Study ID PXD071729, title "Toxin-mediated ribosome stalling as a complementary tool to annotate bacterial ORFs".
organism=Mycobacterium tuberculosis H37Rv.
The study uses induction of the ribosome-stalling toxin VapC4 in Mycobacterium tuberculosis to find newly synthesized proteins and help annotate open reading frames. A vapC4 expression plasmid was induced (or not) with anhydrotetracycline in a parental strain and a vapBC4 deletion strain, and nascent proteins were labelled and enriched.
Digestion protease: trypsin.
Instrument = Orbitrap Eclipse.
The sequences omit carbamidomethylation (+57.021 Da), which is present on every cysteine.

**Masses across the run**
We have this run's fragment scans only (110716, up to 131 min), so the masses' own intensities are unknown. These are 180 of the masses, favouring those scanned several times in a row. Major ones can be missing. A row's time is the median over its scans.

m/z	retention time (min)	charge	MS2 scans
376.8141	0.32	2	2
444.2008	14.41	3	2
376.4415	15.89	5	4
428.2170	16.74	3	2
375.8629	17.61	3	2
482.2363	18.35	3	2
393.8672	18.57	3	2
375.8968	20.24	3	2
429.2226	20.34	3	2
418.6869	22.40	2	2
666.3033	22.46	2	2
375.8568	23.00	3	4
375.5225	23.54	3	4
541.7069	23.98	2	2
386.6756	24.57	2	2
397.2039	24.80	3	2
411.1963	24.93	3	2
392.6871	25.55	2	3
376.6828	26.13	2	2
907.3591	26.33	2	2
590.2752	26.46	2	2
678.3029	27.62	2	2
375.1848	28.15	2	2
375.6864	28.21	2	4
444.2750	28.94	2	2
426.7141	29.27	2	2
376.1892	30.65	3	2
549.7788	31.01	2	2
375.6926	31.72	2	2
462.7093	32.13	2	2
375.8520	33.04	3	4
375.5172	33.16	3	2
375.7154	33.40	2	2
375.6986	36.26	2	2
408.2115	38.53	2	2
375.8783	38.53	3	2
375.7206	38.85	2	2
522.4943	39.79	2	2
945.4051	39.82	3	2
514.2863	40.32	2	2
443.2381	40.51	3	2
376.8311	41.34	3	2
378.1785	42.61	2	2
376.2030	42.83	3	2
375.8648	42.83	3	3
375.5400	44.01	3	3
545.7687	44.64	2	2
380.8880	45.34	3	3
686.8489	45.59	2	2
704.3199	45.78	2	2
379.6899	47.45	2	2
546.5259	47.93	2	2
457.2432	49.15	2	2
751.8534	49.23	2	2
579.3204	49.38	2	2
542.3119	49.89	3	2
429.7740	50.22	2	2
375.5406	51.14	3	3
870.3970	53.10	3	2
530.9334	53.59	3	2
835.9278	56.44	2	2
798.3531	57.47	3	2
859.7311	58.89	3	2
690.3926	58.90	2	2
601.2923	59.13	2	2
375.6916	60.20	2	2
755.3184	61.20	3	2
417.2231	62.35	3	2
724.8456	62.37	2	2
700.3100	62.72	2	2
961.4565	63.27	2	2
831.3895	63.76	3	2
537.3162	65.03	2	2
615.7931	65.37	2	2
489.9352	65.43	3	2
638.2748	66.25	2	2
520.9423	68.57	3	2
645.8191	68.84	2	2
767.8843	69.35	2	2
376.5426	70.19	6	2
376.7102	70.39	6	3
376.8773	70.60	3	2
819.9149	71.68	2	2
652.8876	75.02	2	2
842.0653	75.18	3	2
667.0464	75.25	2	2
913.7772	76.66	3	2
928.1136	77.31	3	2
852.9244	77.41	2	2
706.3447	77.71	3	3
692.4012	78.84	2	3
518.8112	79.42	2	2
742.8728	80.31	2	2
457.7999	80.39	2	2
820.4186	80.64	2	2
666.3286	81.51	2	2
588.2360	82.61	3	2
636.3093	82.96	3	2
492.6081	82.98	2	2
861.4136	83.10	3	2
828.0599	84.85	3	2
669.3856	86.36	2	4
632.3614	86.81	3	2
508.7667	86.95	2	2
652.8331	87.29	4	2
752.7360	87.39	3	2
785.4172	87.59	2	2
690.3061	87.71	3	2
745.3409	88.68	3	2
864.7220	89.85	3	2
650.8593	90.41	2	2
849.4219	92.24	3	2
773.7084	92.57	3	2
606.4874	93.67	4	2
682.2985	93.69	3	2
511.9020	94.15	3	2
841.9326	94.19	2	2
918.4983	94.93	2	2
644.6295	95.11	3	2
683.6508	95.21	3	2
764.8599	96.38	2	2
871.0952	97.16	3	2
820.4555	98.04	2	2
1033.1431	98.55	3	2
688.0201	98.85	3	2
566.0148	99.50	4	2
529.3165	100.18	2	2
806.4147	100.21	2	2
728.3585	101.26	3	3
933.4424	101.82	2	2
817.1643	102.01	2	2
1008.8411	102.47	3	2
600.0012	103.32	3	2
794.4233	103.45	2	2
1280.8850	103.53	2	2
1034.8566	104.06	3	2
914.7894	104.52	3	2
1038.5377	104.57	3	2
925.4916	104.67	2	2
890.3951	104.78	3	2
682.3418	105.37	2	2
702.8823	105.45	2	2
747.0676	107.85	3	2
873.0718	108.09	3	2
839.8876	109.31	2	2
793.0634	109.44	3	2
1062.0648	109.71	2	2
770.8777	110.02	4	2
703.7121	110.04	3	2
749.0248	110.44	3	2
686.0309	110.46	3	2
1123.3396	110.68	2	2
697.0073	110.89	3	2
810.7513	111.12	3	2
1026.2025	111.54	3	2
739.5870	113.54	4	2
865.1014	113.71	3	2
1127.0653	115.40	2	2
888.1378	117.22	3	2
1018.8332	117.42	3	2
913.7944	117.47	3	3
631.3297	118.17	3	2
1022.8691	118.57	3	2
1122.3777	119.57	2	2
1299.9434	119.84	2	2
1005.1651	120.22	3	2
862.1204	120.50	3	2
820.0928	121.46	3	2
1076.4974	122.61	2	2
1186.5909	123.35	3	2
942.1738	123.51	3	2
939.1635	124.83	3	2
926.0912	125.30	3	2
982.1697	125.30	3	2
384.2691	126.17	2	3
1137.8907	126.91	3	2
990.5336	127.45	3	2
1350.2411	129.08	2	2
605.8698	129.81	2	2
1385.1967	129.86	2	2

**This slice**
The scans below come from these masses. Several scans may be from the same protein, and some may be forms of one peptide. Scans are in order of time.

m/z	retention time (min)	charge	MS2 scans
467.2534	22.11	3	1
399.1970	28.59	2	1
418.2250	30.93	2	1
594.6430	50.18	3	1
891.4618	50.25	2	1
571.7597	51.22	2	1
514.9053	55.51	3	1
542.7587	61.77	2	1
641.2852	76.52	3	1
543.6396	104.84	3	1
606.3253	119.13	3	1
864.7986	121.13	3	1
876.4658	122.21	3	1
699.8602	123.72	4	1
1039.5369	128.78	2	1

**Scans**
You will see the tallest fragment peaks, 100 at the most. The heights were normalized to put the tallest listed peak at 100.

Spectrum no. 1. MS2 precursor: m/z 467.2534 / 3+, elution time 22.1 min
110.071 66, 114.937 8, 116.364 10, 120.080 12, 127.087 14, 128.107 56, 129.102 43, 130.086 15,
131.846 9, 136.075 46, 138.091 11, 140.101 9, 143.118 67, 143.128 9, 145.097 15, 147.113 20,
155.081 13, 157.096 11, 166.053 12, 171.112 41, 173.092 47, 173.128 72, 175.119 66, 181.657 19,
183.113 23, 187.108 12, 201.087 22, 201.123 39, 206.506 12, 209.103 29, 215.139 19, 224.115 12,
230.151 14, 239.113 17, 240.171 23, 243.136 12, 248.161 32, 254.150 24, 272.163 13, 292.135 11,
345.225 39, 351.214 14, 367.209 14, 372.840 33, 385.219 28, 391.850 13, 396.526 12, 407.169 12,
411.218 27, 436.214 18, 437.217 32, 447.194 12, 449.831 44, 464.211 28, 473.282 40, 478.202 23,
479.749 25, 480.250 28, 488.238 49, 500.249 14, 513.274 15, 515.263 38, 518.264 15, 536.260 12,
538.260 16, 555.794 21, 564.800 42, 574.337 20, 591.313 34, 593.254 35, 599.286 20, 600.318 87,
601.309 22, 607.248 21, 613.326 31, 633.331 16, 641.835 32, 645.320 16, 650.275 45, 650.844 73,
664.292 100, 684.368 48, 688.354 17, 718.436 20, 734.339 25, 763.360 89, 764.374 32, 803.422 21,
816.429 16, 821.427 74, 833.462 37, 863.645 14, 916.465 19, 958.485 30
Interpretation: VTAVAHHAIDHTK (99%)
Source protein: L-asparagine permease 2 (ansP2, P9WQM7)
Annotation: 110.071 (imm. H), 129.102 (y_1-H2O), 130.086 (y_1-NH3), 147.113 (y_1), 173.128 (a_2), 183.113 (b_2-H2O), 201.123 (b_2), 230.151 (y_2-H2O), 248.161 (y_2), 254.150 (b_3-H2O), 272.163 (b_3), 367.209 (y_3-H2O), 385.219 (y_3), 411.218 (y_7^2), 437.217 (HAID internal), 479.749 (y_8^2), 480.250 (y_8^2 M+1), 500.249 (y_4), 515.263 (y_9^2), 555.794 (y_10-H2O^2), 564.800 (y_10^2), 591.313 (y_11-H2O^2), 600.318 (y_11^2), 613.326 (y_5), 641.835 (y_12-H2O^2), 650.844 (y_12^2), 684.368 (y_6), 803.422 (y_7-H2O), 821.427 (y_7), 958.485 (y_8)

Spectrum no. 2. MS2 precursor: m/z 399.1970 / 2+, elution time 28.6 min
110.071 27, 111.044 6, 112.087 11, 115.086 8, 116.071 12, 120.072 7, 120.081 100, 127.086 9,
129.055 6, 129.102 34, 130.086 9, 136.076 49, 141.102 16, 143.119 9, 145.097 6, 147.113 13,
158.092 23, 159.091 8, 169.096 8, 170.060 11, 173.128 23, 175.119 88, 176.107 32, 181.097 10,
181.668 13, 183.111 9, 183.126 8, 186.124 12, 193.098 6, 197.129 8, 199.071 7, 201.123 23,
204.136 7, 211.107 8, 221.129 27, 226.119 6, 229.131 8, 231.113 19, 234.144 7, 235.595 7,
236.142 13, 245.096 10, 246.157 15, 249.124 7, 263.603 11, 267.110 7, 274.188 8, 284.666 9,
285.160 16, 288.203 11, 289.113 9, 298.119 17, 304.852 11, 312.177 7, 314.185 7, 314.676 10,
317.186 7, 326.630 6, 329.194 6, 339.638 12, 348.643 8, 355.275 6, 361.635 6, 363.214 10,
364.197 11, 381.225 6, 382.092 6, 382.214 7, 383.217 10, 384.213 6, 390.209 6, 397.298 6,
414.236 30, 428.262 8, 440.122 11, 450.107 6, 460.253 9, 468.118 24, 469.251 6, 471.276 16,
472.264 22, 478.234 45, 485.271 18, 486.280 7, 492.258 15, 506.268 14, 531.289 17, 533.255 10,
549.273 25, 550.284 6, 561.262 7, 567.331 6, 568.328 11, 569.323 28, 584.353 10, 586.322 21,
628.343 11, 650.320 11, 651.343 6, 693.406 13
Interpretation: FTAPM(+15.99)SK (98%)
Source protein: L-asparagine permease 2 (ansP2, P9WQM7)
Annotation: 120.081 (imm. F), 129.102 (y_1-H2O), 130.086 (y_1-NH3), 147.113 (y_1), 221.129 (a_2), 231.113 (b_2-H2O), 234.144 (y_2), 249.124 (b_2), 414.236 (y_4-CH4SO), 478.234 (y_4), 485.271 (y_5-CH4SO), 549.273 (y_5), 586.322 (y_6-CH4SO), 650.320 (y_6)

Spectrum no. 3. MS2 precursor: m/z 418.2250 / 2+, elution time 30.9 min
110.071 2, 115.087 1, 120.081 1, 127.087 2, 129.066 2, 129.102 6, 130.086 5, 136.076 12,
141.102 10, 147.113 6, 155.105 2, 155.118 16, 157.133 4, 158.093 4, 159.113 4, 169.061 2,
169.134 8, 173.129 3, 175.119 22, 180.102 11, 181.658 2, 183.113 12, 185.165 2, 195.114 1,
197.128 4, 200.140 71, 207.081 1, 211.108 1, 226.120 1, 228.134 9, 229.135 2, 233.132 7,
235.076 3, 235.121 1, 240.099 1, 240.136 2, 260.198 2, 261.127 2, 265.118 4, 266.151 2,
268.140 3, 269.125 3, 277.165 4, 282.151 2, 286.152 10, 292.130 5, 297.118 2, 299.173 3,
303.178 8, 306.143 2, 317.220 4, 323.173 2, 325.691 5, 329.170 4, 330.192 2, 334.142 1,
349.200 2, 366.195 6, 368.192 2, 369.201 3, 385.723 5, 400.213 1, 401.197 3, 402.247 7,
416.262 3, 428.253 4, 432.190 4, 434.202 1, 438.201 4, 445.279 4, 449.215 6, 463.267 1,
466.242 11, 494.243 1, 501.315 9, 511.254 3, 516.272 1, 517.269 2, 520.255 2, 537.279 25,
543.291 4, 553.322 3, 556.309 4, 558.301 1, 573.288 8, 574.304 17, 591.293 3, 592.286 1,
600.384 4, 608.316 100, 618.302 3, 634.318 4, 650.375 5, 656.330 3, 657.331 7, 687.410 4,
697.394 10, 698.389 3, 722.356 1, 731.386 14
Interpretation: NIAAYQR (98%)
Source protein: Chorismate synthase (aroC, P9WPY1)
Annotation: 136.076 (imm. Y), 158.093 (y_1-NH3), 175.119 (y_1), 200.140 (a_2), 211.108 (b_2-NH3), 228.134 (b_2), 286.152 (y_2-NH3), 292.130 (YQ internal), 299.173 (b_3), 303.178 (y_2), 306.143 (AAY internal), 434.202 (AAYQ internal), 449.215 (y_3-NH3), 466.242 (y_3), 520.255 (y_4-NH3), 537.279 (y_4), 591.293 (y_5-NH3), 608.316 (y_5)
Another precursor seems to contribute: M(+15.99)SVVVAGR/2 at m/z 417.73, with 235.076 (b_2), 334.142 (b_3), 402.247 (y_4), 501.315 (y_5), 600.384 (y_6)

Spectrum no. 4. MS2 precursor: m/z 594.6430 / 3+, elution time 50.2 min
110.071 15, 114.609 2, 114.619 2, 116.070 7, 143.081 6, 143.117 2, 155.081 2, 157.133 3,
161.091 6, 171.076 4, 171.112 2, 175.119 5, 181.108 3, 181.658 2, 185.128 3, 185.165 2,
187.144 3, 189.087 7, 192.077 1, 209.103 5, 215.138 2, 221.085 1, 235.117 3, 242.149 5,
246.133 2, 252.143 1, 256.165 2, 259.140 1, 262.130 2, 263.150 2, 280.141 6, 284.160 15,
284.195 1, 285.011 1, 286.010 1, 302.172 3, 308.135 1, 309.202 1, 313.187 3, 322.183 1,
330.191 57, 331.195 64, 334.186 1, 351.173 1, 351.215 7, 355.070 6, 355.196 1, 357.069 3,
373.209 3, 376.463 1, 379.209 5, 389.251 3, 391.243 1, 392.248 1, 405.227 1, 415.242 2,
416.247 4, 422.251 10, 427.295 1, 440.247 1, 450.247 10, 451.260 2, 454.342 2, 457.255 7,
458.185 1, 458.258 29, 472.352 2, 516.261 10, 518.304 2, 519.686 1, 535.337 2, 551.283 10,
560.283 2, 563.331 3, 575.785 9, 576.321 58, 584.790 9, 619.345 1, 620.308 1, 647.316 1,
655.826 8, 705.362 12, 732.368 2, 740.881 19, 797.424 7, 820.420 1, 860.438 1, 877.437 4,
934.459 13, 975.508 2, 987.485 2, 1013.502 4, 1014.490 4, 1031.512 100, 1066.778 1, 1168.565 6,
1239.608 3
Interpretation: STIAVAAHPGGSNTELTR (99%)
Source protein: Probable dehydrogenase/reductase (Rv0439c, O53726)
Annotation: 110.071 (imm. H), 143.081 (AA internal), 143.117 (AV-CO internal), 155.081 (PG internal), 157.133 (IA-CO internal), 161.091 (a_2), 171.076 (b_2-H2O), 171.112 (AV internal), 175.119 (y_1), 181.108 (AH-CO internal), 185.128 (IA internal), 187.144 (TI-CO internal), 189.087 (b_2), 209.103 (AH internal), 215.138 (TI internal), 235.117 (HP internal), 242.149 (AVA internal), 259.140 (y_2-NH3), 280.141 (AAH internal), 284.160 (b_3-H2O), 284.195 (IAV internal), 302.172 (b_3), 313.187 (AVAA internal), 355.196 (b_4-H2O), 373.209 (b_4), 379.209 (VAAH internal), 389.251 (y_3), 516.261 (y_10^2), 575.785 (y_11-H2O^2), 584.790 (y_11^2), 619.345 (y_5), 620.308 (y_12^2), 647.316 (y_13-NH3^2), 655.826 (y_13^2), 705.362 (y_14^2), 732.368 (y_15-NH3^2), 740.881 (y_15^2), 797.424 (y_16^2), 820.420 (y_7), 877.437 (y_8), 934.459 (y_9), 1013.502 (y_10-H2O), 1014.490 (y_10-NH3), 1031.512 (y_10), 1168.565 (y_11), 1239.608 (y_12)

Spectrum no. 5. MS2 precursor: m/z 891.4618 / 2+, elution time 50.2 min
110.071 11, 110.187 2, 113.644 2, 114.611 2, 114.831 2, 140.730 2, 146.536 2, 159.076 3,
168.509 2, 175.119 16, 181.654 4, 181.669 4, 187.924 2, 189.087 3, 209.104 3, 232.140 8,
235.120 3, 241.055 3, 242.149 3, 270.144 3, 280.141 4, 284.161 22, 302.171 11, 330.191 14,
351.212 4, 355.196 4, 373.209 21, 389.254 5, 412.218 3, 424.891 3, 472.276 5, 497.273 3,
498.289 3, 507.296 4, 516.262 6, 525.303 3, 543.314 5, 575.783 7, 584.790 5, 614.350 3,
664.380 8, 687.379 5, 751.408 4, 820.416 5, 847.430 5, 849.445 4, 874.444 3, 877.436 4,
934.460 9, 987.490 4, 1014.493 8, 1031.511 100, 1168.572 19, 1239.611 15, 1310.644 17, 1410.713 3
The same neutral mass as scan 4, at another charge and at about the same time. The peaks in common include that scan's y_7, y_8, y_9, y_10, y_10^2, y_11, y_11^2 and y_12.
Interpretation: STIAVAAHPGGSNTELTR (99%)
Source protein: Probable dehydrogenase/reductase (Rv0439c, O53726)
Annotation: 110.071 (imm. H), 175.119 (y_1), 189.087 (b_2), 209.104 (AH internal), 235.120 (HP internal), 242.149 (AVA internal), 280.141 (AAH internal), 284.161 (b_3-H2O), 302.171 (b_3), 355.196 (b_4-H2O), 373.209 (b_4), 389.254 (y_3), 472.276 (b_5), 516.262 (y_10^2), 525.303 (b_6-H2O), 543.314 (b_6), 575.783 (y_11-H2O^2), 584.790 (y_11^2), 614.350 (b_7), 751.408 (b_8), 820.416 (y_7), 877.436 (y_8), 934.460 (y_9), 1014.493 (y_10-NH3), 1031.511 (y_10), 1168.572 (y_11), 1239.611 (y_12), 1310.644 (y_13)

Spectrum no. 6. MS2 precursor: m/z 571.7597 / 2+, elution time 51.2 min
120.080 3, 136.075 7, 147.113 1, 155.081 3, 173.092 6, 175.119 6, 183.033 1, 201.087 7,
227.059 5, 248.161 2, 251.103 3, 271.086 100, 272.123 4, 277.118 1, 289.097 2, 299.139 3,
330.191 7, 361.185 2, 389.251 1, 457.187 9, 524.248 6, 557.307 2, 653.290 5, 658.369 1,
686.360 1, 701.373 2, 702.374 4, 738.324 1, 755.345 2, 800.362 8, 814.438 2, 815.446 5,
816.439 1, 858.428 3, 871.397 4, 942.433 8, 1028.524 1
Interpretation: AEAAFEYADR (99%)
Source protein: Uncharacterized protein Rv0498 (Rv0498, P9WKU1)
Annotation: 120.080 (imm. F), 136.075 (imm. Y), 173.092 (a_2), 175.119 (y_1), 201.087 (b_2), 272.123 (b_3), 361.185 (y_3), 524.248 (y_4), 653.290 (y_5), 800.362 (y_6), 871.397 (y_7), 942.433 (y_8)

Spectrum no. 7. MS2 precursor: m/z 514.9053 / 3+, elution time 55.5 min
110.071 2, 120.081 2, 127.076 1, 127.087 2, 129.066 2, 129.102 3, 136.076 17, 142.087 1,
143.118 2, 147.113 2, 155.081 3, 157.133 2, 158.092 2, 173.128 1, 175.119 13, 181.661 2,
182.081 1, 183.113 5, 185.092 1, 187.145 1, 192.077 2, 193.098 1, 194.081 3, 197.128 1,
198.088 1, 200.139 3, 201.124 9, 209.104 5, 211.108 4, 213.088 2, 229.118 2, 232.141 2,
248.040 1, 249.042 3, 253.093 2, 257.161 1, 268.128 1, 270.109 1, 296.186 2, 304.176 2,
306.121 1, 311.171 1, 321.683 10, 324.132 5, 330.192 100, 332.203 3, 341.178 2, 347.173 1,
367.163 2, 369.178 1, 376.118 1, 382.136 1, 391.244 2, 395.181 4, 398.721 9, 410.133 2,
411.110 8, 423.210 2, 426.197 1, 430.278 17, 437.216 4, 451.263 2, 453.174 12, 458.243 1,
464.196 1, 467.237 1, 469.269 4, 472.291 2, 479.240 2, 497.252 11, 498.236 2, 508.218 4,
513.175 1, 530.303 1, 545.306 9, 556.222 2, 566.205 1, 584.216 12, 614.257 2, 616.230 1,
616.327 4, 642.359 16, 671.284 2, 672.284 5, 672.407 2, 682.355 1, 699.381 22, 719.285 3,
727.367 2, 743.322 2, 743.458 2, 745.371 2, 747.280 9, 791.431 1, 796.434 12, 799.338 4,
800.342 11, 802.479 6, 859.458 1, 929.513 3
Interpretation: AHDEMYPGPDGVVR (99%)
Source protein: Chorismate synthase (aroC, P9WPY1)
Annotation: 110.071 (imm. H), 136.076 (imm. Y), 158.092 (y_1-NH3), 175.119 (y_1), 209.104 (b_2), 257.161 (y_2-NH3), 270.109 (GPD internal), 306.121 (b_3-H2O), 321.683 (y_6^2), 324.132 (b_3), 367.163 (PGPD internal), 369.178 (PDGV internal), 376.118 (DEM internal), 382.136 (HDE internal), 398.721 (y_8^2), 430.278 (y_4), 453.174 (b_4), 513.175 (HDEM internal), 545.306 (y_5), 556.222 (a_5), 566.205 (b_5-H2O), 584.216 (b_5), 642.359 (y_6), 682.355 (y_7-NH3), 699.381 (y_7), 719.285 (a_6), 747.280 (b_6), 796.434 (y_8)

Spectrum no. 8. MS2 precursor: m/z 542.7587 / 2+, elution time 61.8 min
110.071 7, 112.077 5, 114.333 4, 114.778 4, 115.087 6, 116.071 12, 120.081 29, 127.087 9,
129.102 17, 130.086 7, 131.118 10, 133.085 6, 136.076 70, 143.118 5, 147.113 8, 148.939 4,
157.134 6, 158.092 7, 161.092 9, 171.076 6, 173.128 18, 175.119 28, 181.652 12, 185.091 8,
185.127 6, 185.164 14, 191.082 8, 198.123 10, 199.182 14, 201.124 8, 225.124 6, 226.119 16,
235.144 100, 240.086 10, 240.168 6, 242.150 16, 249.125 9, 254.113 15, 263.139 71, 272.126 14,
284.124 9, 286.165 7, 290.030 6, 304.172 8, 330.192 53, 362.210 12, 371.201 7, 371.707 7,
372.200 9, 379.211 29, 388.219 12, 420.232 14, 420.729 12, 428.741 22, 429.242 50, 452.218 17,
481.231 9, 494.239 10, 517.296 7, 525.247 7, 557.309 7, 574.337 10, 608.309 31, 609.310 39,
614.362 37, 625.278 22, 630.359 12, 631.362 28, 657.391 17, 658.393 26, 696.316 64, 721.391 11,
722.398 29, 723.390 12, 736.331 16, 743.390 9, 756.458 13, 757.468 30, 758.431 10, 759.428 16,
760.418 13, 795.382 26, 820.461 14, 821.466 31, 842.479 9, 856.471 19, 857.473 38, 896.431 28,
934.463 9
Interpretation: STTVAMDFGR (99%)
Source protein: Probable ATP/GTP-binding protein (Rv3362c, O50391)
Annotation: 120.081 (imm. F), 158.092 (y_1-NH3), 161.092 (a_2), 171.076 (b_2-H2O), 175.119 (y_1), 272.126 (b_3-H2O), 379.211 (y_3), 494.239 (y_4), 625.278 (y_5), 696.316 (y_6), 795.382 (y_7), 896.431 (y_8)
Another precursor seems to contribute: VYVIGVGM(+15.99)TK/2 at m/z 541.80, with 147.113 (y_1), 263.139 (b_2), 362.210 (b_3), 452.218 (y_4), 608.309 (y_6), 721.391 (y_7), 820.461 (y_8)

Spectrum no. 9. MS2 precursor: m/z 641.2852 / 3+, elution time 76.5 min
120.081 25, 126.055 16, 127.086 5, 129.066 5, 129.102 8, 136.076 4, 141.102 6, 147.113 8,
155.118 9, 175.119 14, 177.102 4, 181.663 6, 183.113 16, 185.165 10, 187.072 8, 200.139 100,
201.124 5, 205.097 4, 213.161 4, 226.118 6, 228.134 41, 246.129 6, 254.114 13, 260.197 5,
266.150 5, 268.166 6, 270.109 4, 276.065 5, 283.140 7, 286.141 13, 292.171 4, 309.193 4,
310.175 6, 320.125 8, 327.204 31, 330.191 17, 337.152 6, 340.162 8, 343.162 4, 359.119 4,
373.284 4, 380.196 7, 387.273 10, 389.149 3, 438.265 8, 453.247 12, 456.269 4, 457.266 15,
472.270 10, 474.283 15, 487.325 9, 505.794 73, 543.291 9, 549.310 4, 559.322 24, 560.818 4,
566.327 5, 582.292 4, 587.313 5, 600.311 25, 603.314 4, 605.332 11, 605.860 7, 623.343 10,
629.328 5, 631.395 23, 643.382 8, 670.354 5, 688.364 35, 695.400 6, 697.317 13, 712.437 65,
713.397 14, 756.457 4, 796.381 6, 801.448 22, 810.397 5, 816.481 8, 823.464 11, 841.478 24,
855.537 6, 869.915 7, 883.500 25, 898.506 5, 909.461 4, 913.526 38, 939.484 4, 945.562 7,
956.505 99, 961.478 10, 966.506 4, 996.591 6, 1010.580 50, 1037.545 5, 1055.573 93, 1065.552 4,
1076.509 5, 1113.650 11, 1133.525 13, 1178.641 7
Interpretation: no peptide assigned
Seems to contain ions of: FGDCLEGDLVR/2 at m/z 640.80, with 175.119 (y_1), 205.097 (b_2), 320.125 (b_3), 387.273 (y_3), 559.322 (y_5), 688.364 (y_6), 801.448 (y_7), 961.478 (y_8), 1076.509 (y_9), 1133.525 (y_10)

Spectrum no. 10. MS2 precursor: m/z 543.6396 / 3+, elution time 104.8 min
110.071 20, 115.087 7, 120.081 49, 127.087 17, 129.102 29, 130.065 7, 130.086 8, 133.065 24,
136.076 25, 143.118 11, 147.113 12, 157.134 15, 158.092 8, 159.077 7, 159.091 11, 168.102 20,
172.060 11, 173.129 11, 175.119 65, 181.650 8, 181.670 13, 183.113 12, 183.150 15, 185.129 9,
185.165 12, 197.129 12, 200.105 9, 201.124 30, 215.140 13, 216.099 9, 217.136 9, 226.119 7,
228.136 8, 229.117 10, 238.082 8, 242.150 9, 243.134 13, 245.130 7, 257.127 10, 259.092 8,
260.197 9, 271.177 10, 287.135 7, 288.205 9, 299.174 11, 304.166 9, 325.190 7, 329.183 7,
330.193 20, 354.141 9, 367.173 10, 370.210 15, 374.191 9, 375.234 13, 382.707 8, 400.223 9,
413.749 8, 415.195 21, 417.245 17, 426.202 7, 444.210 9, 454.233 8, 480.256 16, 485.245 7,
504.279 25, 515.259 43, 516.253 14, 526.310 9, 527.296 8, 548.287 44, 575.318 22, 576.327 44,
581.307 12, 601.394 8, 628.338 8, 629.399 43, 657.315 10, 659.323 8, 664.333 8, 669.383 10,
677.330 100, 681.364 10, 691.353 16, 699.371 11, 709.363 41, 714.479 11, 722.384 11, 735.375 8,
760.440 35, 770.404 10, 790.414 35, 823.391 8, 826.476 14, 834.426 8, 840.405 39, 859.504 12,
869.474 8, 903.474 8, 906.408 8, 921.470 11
Interpretation: LDSQLAAAVMGIQAIK (90%)
Source protein: Chorismate synthase (aroC, P9WPY1)
Annotation: 129.102 (y_1-H2O), 130.086 (y_1-NH3), 147.113 (y_1), 201.124 (a_2), 229.117 (b_2), 260.197 (y_2), 426.202 (b_4-H2O), 444.210 (b_4), 629.399 (y_6), 681.364 (b_7-H2O), 699.371 (b_7), 760.440 (y_7), 770.404 (b_8), 859.504 (y_8), 869.474 (b_9)

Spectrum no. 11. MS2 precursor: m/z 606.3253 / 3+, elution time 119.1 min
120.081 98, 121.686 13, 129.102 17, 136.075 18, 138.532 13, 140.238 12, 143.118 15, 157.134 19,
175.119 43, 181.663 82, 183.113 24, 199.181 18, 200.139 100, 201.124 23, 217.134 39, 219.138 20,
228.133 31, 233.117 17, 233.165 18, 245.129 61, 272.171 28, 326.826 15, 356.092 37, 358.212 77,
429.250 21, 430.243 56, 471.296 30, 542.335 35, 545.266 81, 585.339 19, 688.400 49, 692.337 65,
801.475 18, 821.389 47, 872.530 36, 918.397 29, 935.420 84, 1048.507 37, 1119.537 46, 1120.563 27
Interpretation: NLPFLIAINEFDSAPR (99%)
Source protein: Probable ATP/GTP-binding protein (Rv3362c, O50391)
Annotation: 120.081 (imm. F), 175.119 (y_1), 200.139 (a_2), 217.134 (PF-CO internal), 228.133 (b_2), 245.129 (PF internal), 272.171 (y_2), 358.212 (LPF internal), 430.243 (y_4), 471.296 (LPFL internal), 542.335 (PFLIA internal), 545.266 (y_5), 585.339 (b_5), 692.337 (y_6), 918.397 (y_8-NH3), 935.420 (y_8), 1048.507 (y_9), 1119.537 (y_10)

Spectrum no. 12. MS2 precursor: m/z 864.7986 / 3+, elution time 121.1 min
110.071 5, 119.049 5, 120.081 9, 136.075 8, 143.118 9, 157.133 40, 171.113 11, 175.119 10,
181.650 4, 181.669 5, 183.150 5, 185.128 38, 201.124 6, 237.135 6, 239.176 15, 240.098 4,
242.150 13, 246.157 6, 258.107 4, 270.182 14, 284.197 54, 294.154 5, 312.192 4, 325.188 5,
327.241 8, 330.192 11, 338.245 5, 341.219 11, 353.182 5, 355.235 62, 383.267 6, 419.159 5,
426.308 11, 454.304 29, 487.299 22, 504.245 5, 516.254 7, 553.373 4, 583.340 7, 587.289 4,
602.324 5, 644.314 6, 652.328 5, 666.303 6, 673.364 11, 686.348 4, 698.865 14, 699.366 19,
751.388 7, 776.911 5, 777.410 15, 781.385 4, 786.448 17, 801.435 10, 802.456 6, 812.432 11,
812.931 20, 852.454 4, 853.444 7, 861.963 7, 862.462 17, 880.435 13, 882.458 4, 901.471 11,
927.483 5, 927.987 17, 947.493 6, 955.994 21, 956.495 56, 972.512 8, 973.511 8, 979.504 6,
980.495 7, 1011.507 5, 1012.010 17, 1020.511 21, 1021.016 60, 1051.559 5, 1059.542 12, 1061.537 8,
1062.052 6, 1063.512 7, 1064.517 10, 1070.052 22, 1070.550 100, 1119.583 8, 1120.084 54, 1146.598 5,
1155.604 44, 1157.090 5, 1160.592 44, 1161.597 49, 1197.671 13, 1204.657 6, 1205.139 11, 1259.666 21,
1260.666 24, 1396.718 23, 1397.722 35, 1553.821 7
Interpretation: ALVAVVEGMVAGVHVTSADIADQLAR (99%)
Source protein: Chorismate synthase (aroC, P9WPY1)
Annotation: 110.071 (imm. H), 143.118 (VA-CO internal), 157.133 (a_2), 171.113 (VA internal), 175.119 (y_1), 185.128 (b_2), 201.124 (VT internal), 237.135 (VH internal), 242.150 (QL internal), 246.157 (y_2), 270.182 (VAV internal), 284.197 (b_3), 294.154 (GVH internal), 327.241 (a_4), 355.235 (b_4), 383.267 (LVAV internal), 426.308 (a_5), 454.304 (b_5), 487.299 (y_4), 553.373 (b_6), 602.324 (y_5), 673.364 (y_6), 698.865 (y_13^2), 699.366 (y_13^2 M+1), 776.911 (y_15^2), 786.448 (y_7), 812.432 (y_16^2), 812.931 (y_16^2 M+1), 853.444 (y_17-NH3^2), 861.963 (y_17^2), 901.471 (y_8), 927.483 (y_18^2), 955.994 (y_19^2), 972.512 (y_9), 973.511 (y_9 M+1), 1011.507 (y_20-H2O^2), 1012.010 (y_20-NH3^2), 1020.511 (y_20^2), 1059.542 (y_10), 1061.537 (y_21-NH3^2), 1070.052 (y_21^2), 1119.583 (y_22^2), 1146.598 (y_23-NH3^2), 1160.592 (y_11), 1161.597 (y_11 M+1), 1259.666 (y_12), 1260.666 (y_12 M+1), 1396.718 (y_13), 1397.722 (y_13 M+1)

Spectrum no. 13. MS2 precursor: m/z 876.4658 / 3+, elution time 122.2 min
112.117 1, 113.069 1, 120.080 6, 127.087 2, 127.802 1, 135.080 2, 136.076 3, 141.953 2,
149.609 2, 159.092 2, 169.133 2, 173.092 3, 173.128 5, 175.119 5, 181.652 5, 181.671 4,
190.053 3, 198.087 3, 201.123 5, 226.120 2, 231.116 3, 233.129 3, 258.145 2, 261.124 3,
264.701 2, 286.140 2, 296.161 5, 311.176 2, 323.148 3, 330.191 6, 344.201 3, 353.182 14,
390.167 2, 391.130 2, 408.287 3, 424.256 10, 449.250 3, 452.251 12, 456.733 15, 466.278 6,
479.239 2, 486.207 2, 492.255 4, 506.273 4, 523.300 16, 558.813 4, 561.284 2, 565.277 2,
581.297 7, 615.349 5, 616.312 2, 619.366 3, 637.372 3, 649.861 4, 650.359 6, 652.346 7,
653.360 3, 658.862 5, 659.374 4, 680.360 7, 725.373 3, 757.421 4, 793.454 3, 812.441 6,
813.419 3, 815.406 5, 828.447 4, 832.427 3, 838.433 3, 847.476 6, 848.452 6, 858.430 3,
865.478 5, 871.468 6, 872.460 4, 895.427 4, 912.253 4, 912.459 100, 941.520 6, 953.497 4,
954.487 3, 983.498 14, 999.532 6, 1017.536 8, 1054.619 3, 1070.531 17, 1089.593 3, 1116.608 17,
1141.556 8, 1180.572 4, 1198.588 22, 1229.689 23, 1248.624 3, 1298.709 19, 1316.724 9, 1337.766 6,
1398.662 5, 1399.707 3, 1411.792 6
Interpretation: (-17.03)-QALGVEVLSHVISIGASAPYEGPPPR (99%)
Source protein: Chorismate synthase (aroC, P9WPY1)
Annotation: 136.076 (imm. Y), 173.128 (LS-CO internal), 175.119 (y_1), 201.123 (LS internal), 233.129 (PY-CO internal), 258.145 (SIG internal), 261.124 (PY internal), 286.140 (GVE internal), 296.161 (b_3), 353.182 (b_4), 390.167 (PYE internal), 424.256 (a_5), 449.250 (y_4-NH3), 452.251 (b_5), 456.733 (y_8^2), 466.278 (y_4), 492.255 (y_9^2), 506.273 (y_5-NH3), 523.300 (y_5), 558.813 (b_11^2), 581.297 (b_6), 615.349 (b_12^2), 649.861 (b_13-H2O^2), 650.359 (b_13-NH3^2), 652.346 (y_6), 658.862 (b_13^2), 680.360 (b_7), 793.454 (b_8), 815.406 (y_7), 895.427 (y_8-NH3), 912.459 (y_8), 983.498 (y_9), 999.532 (b_10-H2O), 1017.536 (b_10), 1070.531 (y_10), 1116.608 (b_11), 1141.556 (y_11), 1180.572 (y_12-H2O), 1198.588 (y_12), 1229.689 (b_12), 1298.709 (b_13-H2O), 1316.724 (b_13), 1411.792 (b_14-H2O)

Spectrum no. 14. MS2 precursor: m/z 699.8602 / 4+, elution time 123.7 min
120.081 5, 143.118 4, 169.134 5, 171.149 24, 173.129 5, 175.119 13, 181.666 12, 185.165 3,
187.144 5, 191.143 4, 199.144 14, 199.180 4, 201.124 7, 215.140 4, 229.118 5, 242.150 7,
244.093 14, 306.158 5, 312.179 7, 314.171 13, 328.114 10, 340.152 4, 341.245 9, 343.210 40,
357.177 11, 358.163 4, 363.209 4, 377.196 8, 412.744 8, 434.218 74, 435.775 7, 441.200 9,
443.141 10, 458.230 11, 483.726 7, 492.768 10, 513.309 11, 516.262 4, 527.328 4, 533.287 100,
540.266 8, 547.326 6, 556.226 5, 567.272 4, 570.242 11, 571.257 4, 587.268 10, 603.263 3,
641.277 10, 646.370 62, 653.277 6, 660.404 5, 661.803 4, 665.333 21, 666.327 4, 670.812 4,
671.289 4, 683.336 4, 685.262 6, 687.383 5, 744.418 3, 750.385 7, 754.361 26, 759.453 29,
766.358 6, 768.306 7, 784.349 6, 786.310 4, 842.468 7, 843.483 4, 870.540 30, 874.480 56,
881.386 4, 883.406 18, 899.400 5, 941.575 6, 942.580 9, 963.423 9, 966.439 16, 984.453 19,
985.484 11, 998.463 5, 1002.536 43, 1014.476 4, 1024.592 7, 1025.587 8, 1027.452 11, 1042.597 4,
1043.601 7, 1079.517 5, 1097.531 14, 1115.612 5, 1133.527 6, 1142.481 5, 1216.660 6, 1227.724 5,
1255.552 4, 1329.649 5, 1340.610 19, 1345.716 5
Interpretation: DGDTLGGVVEAVALGLPVGLGSFTSGDHR (90%)
Source protein: Chorismate synthase (aroC, P9WPY1)
Annotation: 120.081 (imm. F), 175.119 (y_1), 312.179 (y_2), 567.272 (y_11^2), 571.257 (y_5), 665.333 (y_13^2), 750.385 (y_15^2), 963.423 (y_9), 1014.476 (b_11), 1133.527 (y_11), 1329.649 (y_13)
Another precursor seems to contribute: VVDPDDIETLQDLIVGAMR/3 at m/z 700.36, with 199.144 (b_2), 306.158 (y_2), 314.171 (b_3), 377.196 (y_3), 434.218 (y_4), 533.287 (y_5), 641.277 (b_6), 646.370 (y_6), 754.361 (b_7), 759.453 (y_7), 874.480 (y_8), 883.406 (b_8), 984.453 (b_9), 1002.536 (y_9), 1097.531 (b_10), 1345.716 (y_12)

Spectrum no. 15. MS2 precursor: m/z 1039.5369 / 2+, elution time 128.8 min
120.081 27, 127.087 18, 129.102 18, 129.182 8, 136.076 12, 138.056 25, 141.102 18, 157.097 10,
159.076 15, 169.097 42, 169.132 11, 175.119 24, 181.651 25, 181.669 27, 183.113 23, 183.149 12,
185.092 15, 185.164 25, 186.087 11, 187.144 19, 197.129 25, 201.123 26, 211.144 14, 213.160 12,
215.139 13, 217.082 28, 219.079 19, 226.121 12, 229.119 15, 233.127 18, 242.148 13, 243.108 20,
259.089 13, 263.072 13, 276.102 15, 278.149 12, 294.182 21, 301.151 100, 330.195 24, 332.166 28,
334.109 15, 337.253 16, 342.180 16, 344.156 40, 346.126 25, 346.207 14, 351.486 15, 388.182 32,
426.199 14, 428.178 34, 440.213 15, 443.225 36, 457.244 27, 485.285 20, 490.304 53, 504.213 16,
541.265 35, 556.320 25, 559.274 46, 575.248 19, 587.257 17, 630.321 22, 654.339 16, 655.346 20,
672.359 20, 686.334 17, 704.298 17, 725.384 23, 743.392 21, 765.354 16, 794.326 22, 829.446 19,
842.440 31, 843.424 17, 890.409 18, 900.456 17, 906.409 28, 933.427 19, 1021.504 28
Interpretation: SATDALIAVSEYALATLSPAGG (90%)
Source protein: Probable ATP/GTP-binding protein (Rv3362c, O50391)
Annotation: 136.076 (imm. Y), 159.076 (b_2), 186.087 (y_3-H2O), 226.121 (PAG internal), 301.151 (y_4), 388.182 (y_5), 428.178 (b_5-H2O), 541.265 (b_6-H2O), 559.274 (b_6), 654.339 (b_7-H2O), 655.346 (y_8-H2O), 672.359 (b_7), 725.384 (b_8-H2O), 743.392 (b_8)

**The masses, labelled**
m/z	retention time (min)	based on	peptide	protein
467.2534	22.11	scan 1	VTAVAHHAIDHTK	ansP2
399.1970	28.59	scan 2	FTAPM(+15.99)SK	ansP2
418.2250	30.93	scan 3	NIAAYQR	aroC
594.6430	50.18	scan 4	STIAVAAHPGGSNTELTR	Probable dehydrogenase/reductase (O53726)
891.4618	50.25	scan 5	STIAVAAHPGGSNTELTR	Probable dehydrogenase/reductase (O53726)
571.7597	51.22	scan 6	AEAAFEYADR	Rv0498
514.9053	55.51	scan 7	AHDEMYPGPDGVVR	aroC
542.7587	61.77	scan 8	STTVAMDFGR	Probable ATP/GTP-binding protein (O50391)
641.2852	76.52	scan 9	not assigned	-
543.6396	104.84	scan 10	LDSQLAAAVMGIQAIK	aroC
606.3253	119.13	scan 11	NLPFLIAINEFDSAPR	Probable ATP/GTP-binding protein (O50391)
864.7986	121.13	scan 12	ALVAVVEGMVAGVHVTSADIADQLAR	aroC
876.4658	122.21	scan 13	(-17.03)-QALGVEVLSHVISIGASAPYEGPPPR	aroC
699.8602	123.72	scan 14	DGDTLGGVVEAVALGLPVGLGSFTSGDHR	aroC
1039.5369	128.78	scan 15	SATDALIAVSEYALATLSPAGG	Probable ATP/GTP-binding protein (O50391)

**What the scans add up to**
- Scans 1 and 2: 2 peptides of L-asparagine permease 2 (ansP2, P9WQM7). These scans cover residues 334-340 and 464-476 of its 487 residues.
- Scans 3, 7, 10, 12, 13 and 14: 6 peptides of Chorismate synthase (aroC, P9WPY1). These scans cover residues 14-39, 157-182, 215-259, 277-290 and 381-387 of its 401 residues.
- Scans 8, 11 and 15: 3 peptides of Probable ATP/GTP-binding protein (Rv3362c, O50391). These scans cover residues 63-72, 129-144 and 172-193 of its 193 residues.